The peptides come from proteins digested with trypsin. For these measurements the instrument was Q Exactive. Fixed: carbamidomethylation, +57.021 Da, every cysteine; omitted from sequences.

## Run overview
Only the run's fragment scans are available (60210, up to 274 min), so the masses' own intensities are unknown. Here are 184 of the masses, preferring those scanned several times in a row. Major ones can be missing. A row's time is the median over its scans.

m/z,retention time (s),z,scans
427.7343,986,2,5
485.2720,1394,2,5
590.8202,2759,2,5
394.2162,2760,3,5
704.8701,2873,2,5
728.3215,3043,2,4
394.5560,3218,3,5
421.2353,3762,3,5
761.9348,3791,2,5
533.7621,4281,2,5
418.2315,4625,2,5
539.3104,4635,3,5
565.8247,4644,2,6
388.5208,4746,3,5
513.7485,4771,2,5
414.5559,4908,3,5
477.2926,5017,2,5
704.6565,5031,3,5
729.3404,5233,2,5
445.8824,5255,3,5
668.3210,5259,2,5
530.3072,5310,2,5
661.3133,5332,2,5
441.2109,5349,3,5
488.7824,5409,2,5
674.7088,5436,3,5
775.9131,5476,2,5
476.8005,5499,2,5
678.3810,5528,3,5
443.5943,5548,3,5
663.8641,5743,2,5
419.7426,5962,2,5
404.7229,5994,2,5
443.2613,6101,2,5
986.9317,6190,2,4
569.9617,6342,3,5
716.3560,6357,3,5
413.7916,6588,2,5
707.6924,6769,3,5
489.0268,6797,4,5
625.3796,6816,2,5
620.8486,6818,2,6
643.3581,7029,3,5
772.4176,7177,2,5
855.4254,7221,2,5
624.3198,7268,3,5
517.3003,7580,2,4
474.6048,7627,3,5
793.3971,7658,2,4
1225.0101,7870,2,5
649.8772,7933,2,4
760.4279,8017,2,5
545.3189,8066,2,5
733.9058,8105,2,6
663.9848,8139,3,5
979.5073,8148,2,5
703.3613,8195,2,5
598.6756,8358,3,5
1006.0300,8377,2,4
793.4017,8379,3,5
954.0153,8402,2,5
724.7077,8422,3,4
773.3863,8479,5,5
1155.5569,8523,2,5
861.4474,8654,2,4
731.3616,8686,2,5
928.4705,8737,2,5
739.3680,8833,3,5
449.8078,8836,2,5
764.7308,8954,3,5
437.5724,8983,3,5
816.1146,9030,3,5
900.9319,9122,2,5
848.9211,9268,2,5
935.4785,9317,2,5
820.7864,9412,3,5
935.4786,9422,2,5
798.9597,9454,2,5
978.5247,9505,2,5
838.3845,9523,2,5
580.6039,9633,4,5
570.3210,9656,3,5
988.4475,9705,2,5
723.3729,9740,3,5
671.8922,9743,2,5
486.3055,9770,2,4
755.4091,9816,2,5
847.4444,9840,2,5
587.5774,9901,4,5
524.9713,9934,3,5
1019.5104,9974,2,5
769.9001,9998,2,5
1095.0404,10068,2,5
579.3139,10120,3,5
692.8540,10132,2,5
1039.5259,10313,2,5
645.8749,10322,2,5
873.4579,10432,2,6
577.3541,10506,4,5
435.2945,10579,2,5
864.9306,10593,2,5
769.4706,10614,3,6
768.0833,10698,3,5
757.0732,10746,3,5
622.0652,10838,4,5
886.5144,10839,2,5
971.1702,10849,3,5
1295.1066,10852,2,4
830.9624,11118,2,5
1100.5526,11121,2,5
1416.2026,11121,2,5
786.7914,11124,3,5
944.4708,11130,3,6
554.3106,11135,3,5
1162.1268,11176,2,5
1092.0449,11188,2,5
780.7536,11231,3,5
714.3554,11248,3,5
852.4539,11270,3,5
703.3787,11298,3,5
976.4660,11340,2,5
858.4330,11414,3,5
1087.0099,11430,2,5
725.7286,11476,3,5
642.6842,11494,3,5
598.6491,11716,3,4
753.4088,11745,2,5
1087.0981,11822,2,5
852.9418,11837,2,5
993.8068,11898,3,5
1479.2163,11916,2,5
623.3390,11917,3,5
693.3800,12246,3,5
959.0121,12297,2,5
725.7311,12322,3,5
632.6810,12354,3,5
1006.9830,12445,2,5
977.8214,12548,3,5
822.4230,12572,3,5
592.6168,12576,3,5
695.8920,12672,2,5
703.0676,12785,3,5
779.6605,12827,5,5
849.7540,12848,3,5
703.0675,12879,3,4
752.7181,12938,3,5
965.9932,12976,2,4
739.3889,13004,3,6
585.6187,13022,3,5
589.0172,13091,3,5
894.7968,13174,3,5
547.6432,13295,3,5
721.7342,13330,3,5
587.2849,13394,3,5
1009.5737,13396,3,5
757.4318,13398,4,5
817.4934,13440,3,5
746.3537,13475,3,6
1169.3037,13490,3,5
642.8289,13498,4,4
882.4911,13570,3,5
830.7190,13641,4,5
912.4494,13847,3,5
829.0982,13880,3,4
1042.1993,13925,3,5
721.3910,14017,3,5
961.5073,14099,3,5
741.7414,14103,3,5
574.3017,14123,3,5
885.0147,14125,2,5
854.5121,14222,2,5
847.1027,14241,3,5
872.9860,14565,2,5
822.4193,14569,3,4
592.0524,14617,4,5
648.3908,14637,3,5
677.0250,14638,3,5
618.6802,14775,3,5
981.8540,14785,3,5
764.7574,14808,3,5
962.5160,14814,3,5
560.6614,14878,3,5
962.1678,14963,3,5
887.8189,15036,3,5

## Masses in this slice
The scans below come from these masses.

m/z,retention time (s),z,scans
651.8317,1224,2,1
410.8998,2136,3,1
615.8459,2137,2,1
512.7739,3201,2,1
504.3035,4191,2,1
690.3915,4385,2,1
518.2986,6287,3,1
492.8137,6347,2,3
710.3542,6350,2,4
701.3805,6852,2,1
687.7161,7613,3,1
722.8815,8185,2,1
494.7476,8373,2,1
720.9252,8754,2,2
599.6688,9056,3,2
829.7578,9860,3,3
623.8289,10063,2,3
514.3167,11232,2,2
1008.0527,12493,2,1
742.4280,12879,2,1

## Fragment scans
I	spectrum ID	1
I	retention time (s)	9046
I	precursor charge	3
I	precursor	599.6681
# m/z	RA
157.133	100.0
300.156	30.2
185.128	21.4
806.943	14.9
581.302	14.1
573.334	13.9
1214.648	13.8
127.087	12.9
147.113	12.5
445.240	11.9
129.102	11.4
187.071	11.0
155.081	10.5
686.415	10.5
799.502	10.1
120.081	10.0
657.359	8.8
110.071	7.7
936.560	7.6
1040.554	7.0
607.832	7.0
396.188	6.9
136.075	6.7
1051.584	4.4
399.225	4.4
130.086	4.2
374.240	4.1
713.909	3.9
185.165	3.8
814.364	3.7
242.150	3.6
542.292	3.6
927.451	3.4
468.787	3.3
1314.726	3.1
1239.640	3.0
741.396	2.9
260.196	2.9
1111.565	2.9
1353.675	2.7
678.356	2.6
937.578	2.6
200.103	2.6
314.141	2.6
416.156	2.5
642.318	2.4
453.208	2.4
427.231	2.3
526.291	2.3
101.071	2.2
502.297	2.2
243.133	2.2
First choice: AIGELVYDHLIAQNIK, probability 99%
Peak labels: 147.113 is y1 | 260.196 is y2 | 374.240 is y3 | 502.297 is y4 | 573.334 is y5 | 686.415 is y6 | 799.502 is y7 | 936.560 is y8 | 468.787 is y8(2+) | 1051.584 is y9 | 526.291 is y9(2+) | 1214.648 is y10 | 607.832 is y10(2+) | 657.359 is y11(2+) | 713.909 is y12(2+) | 806.943 is y14(2+) | 185.128 is b2 | 242.150 is b3 | 1111.565 is b10 | 129.102 is y1-18 | 130.086 is y1-17 | 157.133 is a2 | 187.071 is internal GE | 200.103 is internal AQ | 243.133 is internal EL | 300.156 is internal IGE | 399.225 is internal GELV | 416.156 is internal YDH | 427.231 is internal IAQN | 101.071 is imm. Q | 110.071 is imm. H | 136.075 is imm. Y

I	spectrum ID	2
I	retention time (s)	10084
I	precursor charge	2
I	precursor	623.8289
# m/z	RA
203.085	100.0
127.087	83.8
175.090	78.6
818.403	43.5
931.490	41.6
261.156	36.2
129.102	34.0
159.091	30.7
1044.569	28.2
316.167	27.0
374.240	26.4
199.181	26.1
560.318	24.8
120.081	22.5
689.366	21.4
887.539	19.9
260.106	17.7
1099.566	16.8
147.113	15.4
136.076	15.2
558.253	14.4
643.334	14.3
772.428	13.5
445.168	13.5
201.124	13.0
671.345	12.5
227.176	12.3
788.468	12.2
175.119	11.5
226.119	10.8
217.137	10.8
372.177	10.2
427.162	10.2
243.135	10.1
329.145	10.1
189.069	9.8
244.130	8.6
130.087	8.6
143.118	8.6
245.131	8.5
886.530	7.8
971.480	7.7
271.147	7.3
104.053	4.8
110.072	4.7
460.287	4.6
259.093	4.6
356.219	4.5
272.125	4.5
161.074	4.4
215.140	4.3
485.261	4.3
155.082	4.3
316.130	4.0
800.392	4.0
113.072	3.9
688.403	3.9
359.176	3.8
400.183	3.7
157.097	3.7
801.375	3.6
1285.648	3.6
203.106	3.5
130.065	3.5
First choice: AMLLEEWLNK, probability 99%
Peak labels: 147.113 is y1 | 261.156 is y2 | 374.240 is y3 | 560.318 is y4 | 689.366 is y5 | 818.403 is y6 | 931.490 is y7 | 1044.569 is y8 | 203.085 is b2 | 316.167 is b3 | 129.102 is y1-18 | 130.087 is y1-17 | 244.130 is y2-17 | 671.345 is y5-18 | 800.392 is y6-18 | 801.375 is y6-17 | 175.090 is a2 | 199.181 is internal LL-28 | 215.140 is internal LE-28 | 217.137 is internal ML-28 | 227.176 is internal LL | 243.135 is internal LE | 245.131 is internal ML | 259.093 is internal EE | 316.130 is internal EW | 356.219 is internal LLE | 372.177 is internal LEE | 427.162 is internal EEW-18 | 445.168 is internal EEW | 485.261 is internal LLEE | 558.253 is internal LEEW | 104.053 is imm. M | 159.091 is imm. W

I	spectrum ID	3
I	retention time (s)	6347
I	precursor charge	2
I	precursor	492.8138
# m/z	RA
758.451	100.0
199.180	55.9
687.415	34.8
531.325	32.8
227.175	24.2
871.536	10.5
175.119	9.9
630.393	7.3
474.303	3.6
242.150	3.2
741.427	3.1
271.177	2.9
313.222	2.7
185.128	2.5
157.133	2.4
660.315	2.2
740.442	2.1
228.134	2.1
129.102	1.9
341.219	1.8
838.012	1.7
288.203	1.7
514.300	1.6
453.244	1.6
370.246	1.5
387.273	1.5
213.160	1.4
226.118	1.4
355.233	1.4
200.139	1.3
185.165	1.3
First choice: LLAGVGSVLR, probability 99%
Peak labels: 175.119 is y1 | 288.203 is y2 | 387.273 is y3 | 474.303 is y4 | 531.325 is y5 | 630.393 is y6 | 687.415 is y7 | 758.451 is y8 | 871.536 is y9 | 227.175 is b2 | 355.233 is b4 | 271.177 is y2-17 | 370.246 is y3-17 | 514.300 is y5-17 | 740.442 is y8-18 | 741.427 is y8-17 | 199.180 is a2 | 157.133 is internal LA-28 | 185.128 is internal LA | 185.165 is internal VL-28 | 213.160 is internal VL | 228.134 is internal AGV | 242.150 is internal LAG | 341.219 is internal LAGV

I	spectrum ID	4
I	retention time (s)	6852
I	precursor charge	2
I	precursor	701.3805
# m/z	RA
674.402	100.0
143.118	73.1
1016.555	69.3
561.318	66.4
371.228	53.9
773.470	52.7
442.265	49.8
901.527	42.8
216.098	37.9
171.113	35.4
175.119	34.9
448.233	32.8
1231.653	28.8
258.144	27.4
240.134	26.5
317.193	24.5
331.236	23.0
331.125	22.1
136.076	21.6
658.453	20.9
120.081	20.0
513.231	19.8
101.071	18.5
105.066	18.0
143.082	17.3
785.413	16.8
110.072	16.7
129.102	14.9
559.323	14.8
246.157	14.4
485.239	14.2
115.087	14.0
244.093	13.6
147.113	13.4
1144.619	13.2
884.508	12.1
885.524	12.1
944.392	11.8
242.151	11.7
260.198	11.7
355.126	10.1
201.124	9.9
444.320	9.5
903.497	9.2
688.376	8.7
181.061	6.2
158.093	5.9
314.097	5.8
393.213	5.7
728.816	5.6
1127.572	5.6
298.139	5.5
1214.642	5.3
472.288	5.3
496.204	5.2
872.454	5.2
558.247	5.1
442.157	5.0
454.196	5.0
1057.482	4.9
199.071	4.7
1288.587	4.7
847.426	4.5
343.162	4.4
First choice: GVTQDQVILMAAR, probability 99%
Peak labels: 175.119 is y1 | 246.157 is y2 | 317.193 is y3 | 448.233 is y4 | 561.318 is y5 | 674.402 is y6 | 773.470 is y7 | 901.527 is y8 | 1016.555 is y9 | 1144.619 is y10 | 258.144 is b3 | 158.093 is y1-17 | 884.508 is y8-17 | 240.134 is b3-18 | 129.102 is a2 | 115.087 is internal AA-28 | 143.082 is internal AA | 201.124 is internal VT | 216.098 is internal QD-28 | 244.093 is internal QD | 343.162 is internal DQV | 101.071 is imm. Q

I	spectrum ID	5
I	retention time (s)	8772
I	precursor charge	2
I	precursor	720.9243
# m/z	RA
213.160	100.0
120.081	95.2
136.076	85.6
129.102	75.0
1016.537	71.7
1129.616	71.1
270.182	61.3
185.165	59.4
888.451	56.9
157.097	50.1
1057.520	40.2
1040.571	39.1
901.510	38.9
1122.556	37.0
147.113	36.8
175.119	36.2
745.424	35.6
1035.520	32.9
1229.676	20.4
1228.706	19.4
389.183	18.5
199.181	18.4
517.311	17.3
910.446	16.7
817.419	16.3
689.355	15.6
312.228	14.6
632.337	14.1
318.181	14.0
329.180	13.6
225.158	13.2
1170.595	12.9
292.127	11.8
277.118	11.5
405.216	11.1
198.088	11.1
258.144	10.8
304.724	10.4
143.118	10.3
First choice: VLVLDGVIQVTER, probability 99%
Peak labels: 175.119 is y1 | 632.337 is y5 | 745.424 is y6 | 901.510 is y8 | 1016.537 is y9 | 1129.616 is y10 | 213.160 is b2 | 312.228 is b3 | 185.165 is a2 | 270.182 is internal GVI | 329.180 is internal QVT

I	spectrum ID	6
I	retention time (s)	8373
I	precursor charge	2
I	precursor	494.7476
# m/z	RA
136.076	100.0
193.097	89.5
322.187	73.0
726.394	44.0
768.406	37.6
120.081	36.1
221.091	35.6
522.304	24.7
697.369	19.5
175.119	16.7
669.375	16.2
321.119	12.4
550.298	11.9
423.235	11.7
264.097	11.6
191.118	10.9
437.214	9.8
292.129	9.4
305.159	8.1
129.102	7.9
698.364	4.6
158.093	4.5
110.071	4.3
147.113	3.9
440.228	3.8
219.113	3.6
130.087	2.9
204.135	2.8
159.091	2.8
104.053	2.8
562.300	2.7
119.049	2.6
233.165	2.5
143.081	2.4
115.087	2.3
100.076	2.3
First choice: GYAFLDFR, probability 99%
Peak labels: 175.119 is y1 | 322.187 is y2 | 437.214 is y3 | 550.298 is y4 | 697.369 is y5 | 768.406 is y6 | 221.091 is b2 | 292.129 is b3 | 158.093 is y1-17 | 305.159 is y2-17 | 193.097 is a2 | 191.118 is internal AF-28 | 219.113 is internal AF | 120.081 is imm. F | 136.076 is imm. Y

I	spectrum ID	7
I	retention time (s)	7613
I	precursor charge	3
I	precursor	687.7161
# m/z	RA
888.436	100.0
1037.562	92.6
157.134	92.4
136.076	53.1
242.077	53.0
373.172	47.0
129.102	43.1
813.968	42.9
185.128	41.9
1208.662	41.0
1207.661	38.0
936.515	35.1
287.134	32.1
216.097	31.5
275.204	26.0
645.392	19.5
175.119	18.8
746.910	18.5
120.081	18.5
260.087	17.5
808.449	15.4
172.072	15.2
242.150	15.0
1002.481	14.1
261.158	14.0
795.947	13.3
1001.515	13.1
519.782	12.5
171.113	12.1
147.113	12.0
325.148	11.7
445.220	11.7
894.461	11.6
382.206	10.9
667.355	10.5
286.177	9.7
First choice: ALTNAVGNLGITGAYAEAVKK, probability 99%
Peak labels: 147.113 is y1 | 275.204 is y2 | 645.392 is y6 | 808.449 is y7 | 936.515 is y9 | 1037.562 is y10 | 1207.661 is y12 | 795.947 is y16(2+) | 185.128 is b2 | 286.177 is b3 | 129.102 is y1-18 | 382.206 is b4-18 | 894.461 is b10-17 | 157.134 is a2 | 171.113 is internal AV | 172.072 is internal GN | 216.097 is internal TN | 287.134 is internal TNA | 136.076 is imm. Y | 1208.662 is y12 iso1

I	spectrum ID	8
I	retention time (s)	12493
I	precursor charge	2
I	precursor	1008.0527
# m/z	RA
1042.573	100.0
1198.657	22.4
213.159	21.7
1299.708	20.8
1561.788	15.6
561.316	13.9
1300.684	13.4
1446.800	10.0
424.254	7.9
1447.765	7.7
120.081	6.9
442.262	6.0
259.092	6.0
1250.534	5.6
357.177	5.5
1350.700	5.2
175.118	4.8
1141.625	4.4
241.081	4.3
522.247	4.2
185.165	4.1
First choice: VLLQDFTGVPAVVDLAAMR, probability 99%
Peak labels: 175.118 is y1 | 561.316 is y5 | 1042.573 is y10 | 1198.657 is y12 | 1299.708 is y13 | 1561.788 is y15 | 213.159 is b2 | 1141.625 is b11 | 185.165 is a2 | 357.177 is internal LQD | 120.081 is imm. F

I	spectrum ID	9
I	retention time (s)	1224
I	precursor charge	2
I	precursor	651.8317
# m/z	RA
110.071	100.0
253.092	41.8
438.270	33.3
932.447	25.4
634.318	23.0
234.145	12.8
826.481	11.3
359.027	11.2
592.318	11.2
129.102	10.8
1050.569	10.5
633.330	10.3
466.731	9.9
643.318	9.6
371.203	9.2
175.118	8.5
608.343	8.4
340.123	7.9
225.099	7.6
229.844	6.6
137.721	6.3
First choice: HDSHTILQHSK, probability 99%
Peak labels: 234.145 is y2 | 371.203 is y3 | 826.481 is y7 | 1050.569 is y9 | 253.092 is b2 | 340.123 is b3 | 932.447 is b8 | 466.731 is b8(2+) | 129.102 is y1-18 | 225.099 is a2 | 643.318 is prec-17(2+) | 110.071 is imm. H

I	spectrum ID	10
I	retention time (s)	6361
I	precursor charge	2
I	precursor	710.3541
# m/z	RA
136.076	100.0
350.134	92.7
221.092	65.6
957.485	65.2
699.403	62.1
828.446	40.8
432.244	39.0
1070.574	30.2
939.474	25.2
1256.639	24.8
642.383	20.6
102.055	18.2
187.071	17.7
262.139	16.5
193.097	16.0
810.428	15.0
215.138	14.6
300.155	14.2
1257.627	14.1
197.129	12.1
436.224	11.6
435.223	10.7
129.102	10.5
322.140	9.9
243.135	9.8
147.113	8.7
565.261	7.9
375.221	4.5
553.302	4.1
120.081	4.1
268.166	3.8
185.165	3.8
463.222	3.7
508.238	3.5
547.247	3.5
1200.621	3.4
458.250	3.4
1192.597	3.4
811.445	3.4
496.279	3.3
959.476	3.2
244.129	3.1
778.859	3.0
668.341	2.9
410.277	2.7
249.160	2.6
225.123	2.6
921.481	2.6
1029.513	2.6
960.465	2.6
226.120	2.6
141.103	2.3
First choice: YGEIEEGPLGLDK, probability 99%
Peak labels: 147.113 is y1 | 262.139 is y2 | 375.221 is y3 | 432.244 is y4 | 642.383 is y6 | 699.403 is y7 | 828.446 is y8 | 957.485 is y9 | 1070.574 is y10 | 1256.639 is y12 | 221.092 is b2 | 350.134 is b3 | 463.222 is b4 | 129.102 is y1-18 | 244.129 is y2-18 | 810.428 is y8-18 | 939.474 is y9-18 | 193.097 is a2 | 322.140 is a3 | 435.223 is a4 | 187.071 is internal GE | 215.138 is internal EI-28 | 225.123 is internal EI-18 | 243.135 is internal EI | 268.166 is internal GPL | 300.155 is internal GEI | 496.279 is internal PLGLD | 102.055 is imm. E | 136.076 is imm. Y

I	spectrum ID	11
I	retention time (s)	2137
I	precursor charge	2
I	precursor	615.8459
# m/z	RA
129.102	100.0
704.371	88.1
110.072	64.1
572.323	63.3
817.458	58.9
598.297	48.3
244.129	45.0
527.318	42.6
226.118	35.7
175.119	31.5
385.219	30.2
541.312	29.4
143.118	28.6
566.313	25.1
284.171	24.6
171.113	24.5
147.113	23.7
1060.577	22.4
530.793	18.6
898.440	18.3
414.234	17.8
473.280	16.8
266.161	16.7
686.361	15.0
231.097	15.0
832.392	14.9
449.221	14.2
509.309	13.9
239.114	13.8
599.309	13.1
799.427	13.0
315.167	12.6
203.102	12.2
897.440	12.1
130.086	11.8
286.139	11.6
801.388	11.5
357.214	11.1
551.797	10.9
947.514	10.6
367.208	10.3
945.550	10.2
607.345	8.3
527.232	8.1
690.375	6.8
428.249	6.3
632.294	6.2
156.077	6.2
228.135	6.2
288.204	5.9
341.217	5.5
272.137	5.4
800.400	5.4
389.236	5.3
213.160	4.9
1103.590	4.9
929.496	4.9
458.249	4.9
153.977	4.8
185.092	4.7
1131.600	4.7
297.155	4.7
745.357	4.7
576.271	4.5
First choice: VADKIYGVTHK, probability 99%
Peak labels: 147.113 is y1 | 284.171 is y2 | 385.219 is y3 | 541.312 is y5 | 704.371 is y6 | 817.458 is y7 | 945.550 is y8 | 473.280 is y8(2+) | 1060.577 is y9 | 530.793 is y9(2+) | 566.313 is y10(2+) | 171.113 is b2 | 286.139 is b3 | 414.234 is b4 | 527.318 is b5 | 690.375 is b6 | 947.514 is b9 | 129.102 is y1-18 | 130.086 is y1-17 | 266.161 is y2-18 | 367.208 is y3-18 | 686.361 is y6-18 | 509.309 is b5-18 | 143.118 is a2 | 239.114 is internal TH | 244.129 is internal DK | 315.167 is internal ADK | 357.214 is internal DKI | 428.249 is internal ADKI | 110.072 is imm. H

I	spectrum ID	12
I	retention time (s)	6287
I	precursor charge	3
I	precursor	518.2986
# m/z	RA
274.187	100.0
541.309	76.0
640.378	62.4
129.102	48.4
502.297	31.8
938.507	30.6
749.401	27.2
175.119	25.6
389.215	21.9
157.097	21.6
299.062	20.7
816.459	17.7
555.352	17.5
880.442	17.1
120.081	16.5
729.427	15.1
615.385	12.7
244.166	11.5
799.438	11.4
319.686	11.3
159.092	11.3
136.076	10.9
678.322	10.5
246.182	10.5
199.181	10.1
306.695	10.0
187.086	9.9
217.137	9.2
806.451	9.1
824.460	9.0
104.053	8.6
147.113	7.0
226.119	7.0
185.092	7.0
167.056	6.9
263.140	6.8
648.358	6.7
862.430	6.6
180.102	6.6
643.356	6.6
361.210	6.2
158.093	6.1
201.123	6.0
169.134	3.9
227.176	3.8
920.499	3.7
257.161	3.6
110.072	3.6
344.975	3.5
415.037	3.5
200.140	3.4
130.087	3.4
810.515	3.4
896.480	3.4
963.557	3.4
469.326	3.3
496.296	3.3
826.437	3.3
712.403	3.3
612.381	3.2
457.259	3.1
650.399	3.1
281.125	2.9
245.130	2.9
First choice: IVRGDVPSNLLDVR, probability 99%
Peak labels: 175.119 is y1 | 274.187 is y2 | 389.215 is y3 | 502.297 is y4 | 615.385 is y5 | 729.427 is y6 | 816.459 is y7 | 457.259 is y8(2+) | 541.309 is b5 | 640.378 is b6 | 824.460 is b8 | 938.507 is b9 | 158.093 is y1-17 | 257.161 is y2-17 | 712.403 is y6-17 | 799.438 is y7-17 | 896.480 is y8-17 | 806.451 is b8-18 | 920.499 is b9-18 | 612.381 is a6 | 157.097 is internal PS-28 | 185.092 is internal PS | 199.181 is internal LL-28 | 227.176 is internal LL

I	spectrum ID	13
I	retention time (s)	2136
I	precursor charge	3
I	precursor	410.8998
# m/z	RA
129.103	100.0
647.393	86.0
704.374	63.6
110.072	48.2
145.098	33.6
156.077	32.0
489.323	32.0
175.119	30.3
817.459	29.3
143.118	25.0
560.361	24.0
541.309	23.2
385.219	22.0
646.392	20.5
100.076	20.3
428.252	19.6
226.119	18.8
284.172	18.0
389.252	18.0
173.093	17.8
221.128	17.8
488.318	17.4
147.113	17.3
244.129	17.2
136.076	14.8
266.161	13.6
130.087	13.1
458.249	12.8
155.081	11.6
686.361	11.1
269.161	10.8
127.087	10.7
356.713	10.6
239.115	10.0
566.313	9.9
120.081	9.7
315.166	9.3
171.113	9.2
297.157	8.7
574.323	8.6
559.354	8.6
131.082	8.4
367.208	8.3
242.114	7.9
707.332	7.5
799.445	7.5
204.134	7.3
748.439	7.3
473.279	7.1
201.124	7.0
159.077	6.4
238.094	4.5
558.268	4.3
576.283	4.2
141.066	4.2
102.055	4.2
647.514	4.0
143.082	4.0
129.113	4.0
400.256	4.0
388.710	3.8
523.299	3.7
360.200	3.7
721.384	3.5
Same neutral mass as scan 11, in a different charge state and at about the same time. The peaks in common include scan 11's y1, y2, y3, y5, y6, y7, y8(2+) and y10(2+).
First choice: VADKIYGVTHK, probability 99%
Peak labels: 147.113 is y1 | 284.172 is y2 | 385.219 is y3 | 541.309 is y5 | 704.374 is y6 | 817.459 is y7 | 473.279 is y8(2+) | 566.313 is y10(2+) | 171.113 is b2 | 129.103 is y1-18 | 130.087 is y1-17 | 266.161 is y2-18 | 367.208 is y3-18 | 523.299 is y5-18 | 686.361 is y6-18 | 799.445 is y7-18 | 143.118 is a2 | 315.166 is internal ADK | 428.252 is internal ADKI | 110.072 is imm. H | 136.076 is imm. Y

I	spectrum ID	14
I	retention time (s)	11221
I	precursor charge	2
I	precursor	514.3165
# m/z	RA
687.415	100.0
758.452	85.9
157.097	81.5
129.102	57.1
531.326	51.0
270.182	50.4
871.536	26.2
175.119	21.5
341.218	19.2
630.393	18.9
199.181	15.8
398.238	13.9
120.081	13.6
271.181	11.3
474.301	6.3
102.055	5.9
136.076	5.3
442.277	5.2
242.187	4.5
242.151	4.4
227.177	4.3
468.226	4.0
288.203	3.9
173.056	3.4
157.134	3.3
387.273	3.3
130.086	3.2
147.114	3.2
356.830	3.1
Against scan 3, this peptide measures about 43.01 Da heavier. The peaks in common include scan 3's y2, y3, y4, y5, y6, y7, y8 and y9. Shifted by that mass: that scan's b2 to 270.182, b4 to 398.238.
First choice: (carb)-LLAGVGSVLR, probability 90%
Peak labels: 175.119 is y1 | 288.203 is y2 | 387.273 is y3 | 474.301 is y4 | 531.326 is y5 | 630.393 is y6 | 687.415 is y7 | 758.452 is y8 | 871.536 is y9 | 157.097 is b1 | 270.182 is b2 | 341.218 is b3 | 398.238 is b4 | 129.102 is a1 | 242.187 is a2 | 242.151 is internal LAG

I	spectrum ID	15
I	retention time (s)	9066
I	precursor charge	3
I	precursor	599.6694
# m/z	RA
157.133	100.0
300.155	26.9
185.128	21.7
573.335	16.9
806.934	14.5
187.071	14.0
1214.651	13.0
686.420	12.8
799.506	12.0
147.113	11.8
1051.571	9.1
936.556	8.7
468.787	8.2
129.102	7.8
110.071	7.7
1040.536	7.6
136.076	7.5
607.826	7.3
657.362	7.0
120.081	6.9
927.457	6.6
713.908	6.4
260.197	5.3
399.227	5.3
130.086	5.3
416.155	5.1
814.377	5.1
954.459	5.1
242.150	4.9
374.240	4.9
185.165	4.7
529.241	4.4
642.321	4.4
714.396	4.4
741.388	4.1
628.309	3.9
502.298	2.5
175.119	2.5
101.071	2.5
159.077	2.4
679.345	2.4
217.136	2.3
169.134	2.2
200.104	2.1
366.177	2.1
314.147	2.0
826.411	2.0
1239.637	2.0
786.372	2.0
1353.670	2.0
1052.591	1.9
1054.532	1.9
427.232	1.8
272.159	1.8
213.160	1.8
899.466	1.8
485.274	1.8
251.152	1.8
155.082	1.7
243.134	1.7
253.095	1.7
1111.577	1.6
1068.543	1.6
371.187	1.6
Same precursor as scan 1 and at about the same time. Recurring here: that scan's y7, y8, y8(2+), y10, y10(2+), y11(2+), y12(2+) and y14(2+).
First choice: AIGELVYDHLIAQNIK, probability 99%
Peak labels: 147.113 is y1 | 260.197 is y2 | 374.240 is y3 | 502.298 is y4 | 573.335 is y5 | 686.420 is y6 | 799.506 is y7 | 936.556 is y8 | 468.787 is y8(2+) | 1214.651 is y10 | 607.826 is y10(2+) | 657.362 is y11(2+) | 713.908 is y12(2+) | 806.934 is y14(2+) | 185.128 is b2 | 242.150 is b3 | 371.187 is b4 | 1111.577 is b10 | 129.102 is y1-18 | 130.086 is y1-17 | 485.274 is y4-17 | 157.133 is a2 | 159.077 is internal GE-28 | 185.165 is internal LV-28 | 187.071 is internal GE | 200.104 is internal AQ | 213.160 is internal LV | 243.134 is internal EL | 251.152 is internal HL | 253.095 is internal DH | 300.155 is internal IGE | 314.147 is internal AQN | 366.177 is internal DHL | 399.227 is internal GELV | 416.155 is internal YDH | 427.232 is internal IAQN | 529.241 is internal YDHL | 101.071 is imm. Q | 110.071 is imm. H | 136.076 is imm. Y

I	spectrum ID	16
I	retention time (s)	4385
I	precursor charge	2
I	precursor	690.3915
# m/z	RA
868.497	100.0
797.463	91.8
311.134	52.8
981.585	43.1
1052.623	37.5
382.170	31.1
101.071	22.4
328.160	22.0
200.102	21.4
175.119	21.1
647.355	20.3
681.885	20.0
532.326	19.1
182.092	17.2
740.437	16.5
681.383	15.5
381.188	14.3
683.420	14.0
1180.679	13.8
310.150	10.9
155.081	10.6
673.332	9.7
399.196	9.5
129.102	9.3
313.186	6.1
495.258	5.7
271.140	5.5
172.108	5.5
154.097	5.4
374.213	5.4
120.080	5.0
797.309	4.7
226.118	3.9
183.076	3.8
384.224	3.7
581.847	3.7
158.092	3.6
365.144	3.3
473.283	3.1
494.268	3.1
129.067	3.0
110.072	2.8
First choice: QAQALAGGPLVQAR, probability 99%
Peak labels: 175.119 is y1 | 374.213 is y3 | 473.283 is y4 | 683.420 is y6 | 740.437 is y7 | 797.463 is y8 | 868.497 is y9 | 981.585 is y10 | 1052.623 is y11 | 1180.679 is y12 | 200.102 is b2 | 328.160 is b3 | 399.196 is b4 | 158.092 is y1-17 | 182.092 is b2-18 | 183.076 is b2-17 | 310.150 is b3-18 | 311.134 is b3-17 | 381.188 is b4-18 | 382.170 is b4-17 | 494.268 is b5-18 | 495.258 is b5-17 | 101.071 is a1 | 172.108 is a2 | 681.383 is prec-18(2+) | 681.885 is prec-17(2+) | 129.067 is internal AG | 155.081 is internal GP | 271.140 is internal AQA | 313.186 is internal QAL | 384.224 is internal AQAL

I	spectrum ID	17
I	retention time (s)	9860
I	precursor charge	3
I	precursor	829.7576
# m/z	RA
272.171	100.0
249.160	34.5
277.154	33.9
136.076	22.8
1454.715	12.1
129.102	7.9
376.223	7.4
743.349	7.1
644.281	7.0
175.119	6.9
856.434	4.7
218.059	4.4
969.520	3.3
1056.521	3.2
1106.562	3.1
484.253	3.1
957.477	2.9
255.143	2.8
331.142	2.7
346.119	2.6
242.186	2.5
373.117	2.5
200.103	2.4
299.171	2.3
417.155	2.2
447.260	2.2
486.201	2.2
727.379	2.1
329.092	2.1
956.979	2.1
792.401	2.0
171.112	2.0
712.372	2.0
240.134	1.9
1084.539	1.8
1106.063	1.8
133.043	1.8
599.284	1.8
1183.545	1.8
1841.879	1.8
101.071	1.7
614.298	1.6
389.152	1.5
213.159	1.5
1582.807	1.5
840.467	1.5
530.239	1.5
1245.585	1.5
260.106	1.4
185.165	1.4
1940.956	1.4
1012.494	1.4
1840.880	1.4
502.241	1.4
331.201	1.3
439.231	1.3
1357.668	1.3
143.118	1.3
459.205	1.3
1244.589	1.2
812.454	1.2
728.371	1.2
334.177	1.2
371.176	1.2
First choice: YLVAQGCIKPLCDLLVCPDPR, probability 99%
Peak labels: 175.119 is y1 | 272.171 is y2 | 484.253 is y4 | 644.281 is y5 | 743.349 is y6 | 856.434 is y7 | 969.520 is y8 | 1084.539 is y9 | 1357.668 is y11 | 1454.715 is y12 | 1582.807 is y13 | 956.979 is y16(2+) | 1056.521 is y18(2+) | 1106.063 is y19(2+) | 277.154 is b2 | 376.223 is b3 | 447.260 is b4 | 255.143 is y2-17 | 1012.494 is y17-17(2+) | 249.160 is a2 | 143.118 is internal VA-28 | 171.112 is internal VA | 185.165 is internal LV-28 | 200.103 is internal AQ | 213.159 is internal LV | 218.059 is internal GC | 242.186 is internal IK | 260.106 is internal VC | 299.171 is internal VAQ | 331.142 is internal GCI | 346.119 is internal QGC | 371.176 is internal PLC | 373.117 is internal CPD | 389.152 is internal LCD | 417.155 is internal AQGC | 459.205 is internal QGCI | 486.201 is internal PLCD | 599.284 is internal PLCDL | 712.372 is internal PLCDLL | 101.071 is imm. Q | 133.043 is imm. C(cam) | 136.076 is imm. Y | 957.477 is y16(2+) iso1 | 1106.562 is y19(2+) iso1

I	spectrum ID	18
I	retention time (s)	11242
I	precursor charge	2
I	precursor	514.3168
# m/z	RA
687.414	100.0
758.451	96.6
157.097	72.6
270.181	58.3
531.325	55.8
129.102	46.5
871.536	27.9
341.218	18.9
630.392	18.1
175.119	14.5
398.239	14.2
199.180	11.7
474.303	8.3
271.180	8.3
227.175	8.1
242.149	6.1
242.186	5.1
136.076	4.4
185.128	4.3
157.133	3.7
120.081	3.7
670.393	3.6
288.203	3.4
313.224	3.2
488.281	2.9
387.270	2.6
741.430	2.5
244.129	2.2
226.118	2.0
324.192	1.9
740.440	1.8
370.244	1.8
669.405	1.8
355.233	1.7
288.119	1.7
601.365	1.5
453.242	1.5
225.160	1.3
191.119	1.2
The same precursor as scan 14 and at about the same time. Recurring here: scan 14's y2, y3, y4, y5, y6, y7, y8 and y9.
First choice: (carb)-LLAGVGSVLR, probability 90%
Peak labels: 175.119 is y1 | 288.203 is y2 | 387.270 is y3 | 474.303 is y4 | 531.325 is y5 | 630.392 is y6 | 687.414 is y7 | 758.451 is y8 | 871.536 is y9 | 157.097 is b1 | 270.181 is b2 | 341.218 is b3 | 398.239 is b4 | 271.180 is y2-17 | 370.244 is y3-17 | 669.405 is y7-18 | 670.393 is y7-17 | 741.430 is y8-17 | 129.102 is a1 | 242.186 is a2 | 313.224 is a3 | 157.133 is internal LA-28 | 185.128 is internal LA | 226.118 is internal VGS-18 | 242.149 is internal LAG | 244.129 is internal VGS

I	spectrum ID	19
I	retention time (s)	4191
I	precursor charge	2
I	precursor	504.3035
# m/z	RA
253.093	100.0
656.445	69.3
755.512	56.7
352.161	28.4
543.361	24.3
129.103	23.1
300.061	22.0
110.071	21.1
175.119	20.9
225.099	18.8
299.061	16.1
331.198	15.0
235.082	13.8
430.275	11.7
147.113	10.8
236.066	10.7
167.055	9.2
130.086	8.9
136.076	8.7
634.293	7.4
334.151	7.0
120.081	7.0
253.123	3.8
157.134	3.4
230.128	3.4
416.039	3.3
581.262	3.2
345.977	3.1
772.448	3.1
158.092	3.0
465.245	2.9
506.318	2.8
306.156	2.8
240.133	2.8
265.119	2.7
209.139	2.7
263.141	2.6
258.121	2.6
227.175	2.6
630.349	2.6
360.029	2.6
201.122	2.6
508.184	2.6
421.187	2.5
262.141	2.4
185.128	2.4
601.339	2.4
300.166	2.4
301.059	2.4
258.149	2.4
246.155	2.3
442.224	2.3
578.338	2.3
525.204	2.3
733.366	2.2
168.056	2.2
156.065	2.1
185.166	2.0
First choice: DHVLLLAAR, probability 99%
Peak labels: 175.119 is y1 | 246.155 is y2 | 430.275 is y4 | 543.361 is y5 | 656.445 is y6 | 755.512 is y7 | 253.093 is b2 | 352.161 is b3 | 465.245 is b4 | 158.092 is y1-17 | 300.166 is y3-17 | 235.082 is b2-18 | 334.151 is b3-18 | 225.099 is a2 | 157.134 is internal LA-28 | 185.128 is internal LA | 227.175 is internal LL | 110.071 is imm. H

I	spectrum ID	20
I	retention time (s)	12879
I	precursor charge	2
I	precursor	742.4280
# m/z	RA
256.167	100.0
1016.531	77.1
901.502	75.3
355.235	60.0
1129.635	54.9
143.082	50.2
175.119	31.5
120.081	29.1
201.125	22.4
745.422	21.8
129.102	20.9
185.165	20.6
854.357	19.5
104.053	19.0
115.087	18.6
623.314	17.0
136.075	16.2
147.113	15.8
Compared with scan 5, this peptide measures about 43.01 Da heavier. The peaks in common include that scan's y1, y6, y8, y9 and y10. Shifted by that mass: scan 5's b2 to 256.167, b3 to 355.235.
First choice: (carb)-VLVLDGVIQVTER, probability 85%
Peak labels: 175.119 is y1 | 745.422 is y6 | 901.502 is y8 | 1016.531 is y9 | 1129.635 is y10 | 143.082 is b1 | 256.167 is b2 | 355.235 is b3 | 115.087 is a1 | 201.125 is internal VT

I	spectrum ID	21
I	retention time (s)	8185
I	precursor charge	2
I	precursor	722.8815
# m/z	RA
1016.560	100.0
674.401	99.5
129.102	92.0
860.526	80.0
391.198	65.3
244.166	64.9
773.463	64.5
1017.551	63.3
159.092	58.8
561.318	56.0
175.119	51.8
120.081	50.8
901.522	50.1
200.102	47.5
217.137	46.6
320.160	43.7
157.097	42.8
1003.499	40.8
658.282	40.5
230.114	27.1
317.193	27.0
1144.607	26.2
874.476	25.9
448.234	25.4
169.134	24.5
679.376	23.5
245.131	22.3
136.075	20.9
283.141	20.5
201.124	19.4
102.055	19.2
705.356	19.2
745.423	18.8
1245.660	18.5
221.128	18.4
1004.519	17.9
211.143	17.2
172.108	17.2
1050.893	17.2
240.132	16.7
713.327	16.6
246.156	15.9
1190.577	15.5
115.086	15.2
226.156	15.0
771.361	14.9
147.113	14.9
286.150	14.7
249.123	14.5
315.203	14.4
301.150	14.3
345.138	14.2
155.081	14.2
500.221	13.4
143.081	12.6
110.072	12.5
Relative to scan 4, the neutral mass is about 43.00 Da heavier. Recurring here: scan 4's y3, y4, y5, y6, y7, y8, y9 and y10. Shifted by that mass: scan 4's b3 to 301.150.
First choice: (carb)-GVTQDQVILMAAR, probability 80%
Peak labels: 175.119 is y1 | 246.156 is y2 | 317.193 is y3 | 448.234 is y4 | 561.318 is y5 | 674.401 is y6 | 773.463 is y7 | 901.522 is y8 | 1016.560 is y9 | 1144.607 is y10 | 1245.660 is y11 | 200.102 is b2 | 301.150 is b3 | 771.361 is b7 | 283.141 is b3-18 | 172.108 is a2 | 345.138 is internal TQD

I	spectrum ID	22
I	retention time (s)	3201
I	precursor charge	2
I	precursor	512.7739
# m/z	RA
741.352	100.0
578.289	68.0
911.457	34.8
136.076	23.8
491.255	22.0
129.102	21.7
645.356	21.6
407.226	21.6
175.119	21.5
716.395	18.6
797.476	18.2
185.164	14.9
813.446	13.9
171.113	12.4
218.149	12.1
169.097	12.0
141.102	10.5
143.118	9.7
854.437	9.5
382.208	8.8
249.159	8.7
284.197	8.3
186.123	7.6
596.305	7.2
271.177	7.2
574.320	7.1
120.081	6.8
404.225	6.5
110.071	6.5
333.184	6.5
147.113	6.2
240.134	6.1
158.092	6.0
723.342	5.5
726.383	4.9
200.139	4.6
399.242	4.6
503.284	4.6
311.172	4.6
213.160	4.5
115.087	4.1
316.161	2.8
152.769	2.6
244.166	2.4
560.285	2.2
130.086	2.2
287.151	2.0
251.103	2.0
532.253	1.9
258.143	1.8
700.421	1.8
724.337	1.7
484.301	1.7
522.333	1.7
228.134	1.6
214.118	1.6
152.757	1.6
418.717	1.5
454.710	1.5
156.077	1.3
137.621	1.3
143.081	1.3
First choice: none found

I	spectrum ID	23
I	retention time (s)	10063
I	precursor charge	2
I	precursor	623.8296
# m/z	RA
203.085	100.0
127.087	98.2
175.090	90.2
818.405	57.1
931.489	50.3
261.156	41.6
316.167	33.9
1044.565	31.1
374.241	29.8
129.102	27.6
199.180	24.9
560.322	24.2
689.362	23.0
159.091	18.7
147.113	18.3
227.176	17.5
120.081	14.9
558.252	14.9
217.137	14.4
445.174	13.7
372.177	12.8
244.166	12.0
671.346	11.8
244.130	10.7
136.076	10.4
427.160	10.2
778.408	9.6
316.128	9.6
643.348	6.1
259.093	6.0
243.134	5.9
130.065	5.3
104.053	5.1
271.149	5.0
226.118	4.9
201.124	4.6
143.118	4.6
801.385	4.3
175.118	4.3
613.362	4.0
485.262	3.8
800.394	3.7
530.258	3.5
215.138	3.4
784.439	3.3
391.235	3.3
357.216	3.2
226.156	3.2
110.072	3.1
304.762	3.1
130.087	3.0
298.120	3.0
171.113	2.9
Same precursor as scan 2 and at about the same time. Recurring here: that scan's y1, y2, y3, y4, y5, y6, y7 and y8.
First choice: AMLLEEWLNK, probability 99%
Peak labels: 147.113 is y1 | 261.156 is y2 | 374.241 is y3 | 560.322 is y4 | 689.362 is y5 | 818.405 is y6 | 931.489 is y7 | 1044.565 is y8 | 203.085 is b2 | 316.167 is b3 | 129.102 is y1-18 | 130.087 is y1-17 | 244.130 is y2-17 | 357.216 is y3-17 | 671.346 is y5-18 | 800.394 is y6-18 | 801.385 is y6-17 | 175.090 is a2 | 199.180 is internal LL-28 | 215.138 is internal LE-28 | 227.176 is internal LL | 243.134 is internal LE | 259.093 is internal EE | 298.120 is internal EW-18 | 316.128 is internal EW | 372.177 is internal LEE | 427.160 is internal EEW-18 | 445.174 is internal EEW | 485.262 is internal LLEE | 558.252 is internal LEEW | 104.053 is imm. M | 159.091 is imm. W

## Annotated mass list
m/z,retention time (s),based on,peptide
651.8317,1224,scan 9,HDSHTILQHSK
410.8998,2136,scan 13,VADKIYGVTHK
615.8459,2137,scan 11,VADKIYGVTHK
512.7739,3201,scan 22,unknown
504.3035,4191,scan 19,DHVLLLAAR
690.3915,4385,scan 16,QAQALAGGPLVQAR
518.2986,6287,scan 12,IVRGDVPSNLLDVR
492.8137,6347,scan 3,LLAGVGSVLR
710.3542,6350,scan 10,YGEIEEGPLGLDK
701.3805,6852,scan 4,GVTQDQVILMAAR
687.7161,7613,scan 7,ALTNAVGNLGITGAYAEAVKK
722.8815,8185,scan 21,(carb)-GVTQDQVILMAAR (uncertain)
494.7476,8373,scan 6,GYAFLDFR
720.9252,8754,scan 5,VLVLDGVIQVTER
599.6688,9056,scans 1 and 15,AIGELVYDHLIAQNIK
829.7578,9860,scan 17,YLVAQGCIKPLCDLLVCPDPR
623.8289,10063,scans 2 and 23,AMLLEEWLNK
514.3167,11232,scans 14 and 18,(carb)-LLAGVGSVLR
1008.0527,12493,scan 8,VLLQDFTGVPAVVDLAAMR
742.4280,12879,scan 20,(carb)-VLVLDGVIQVTER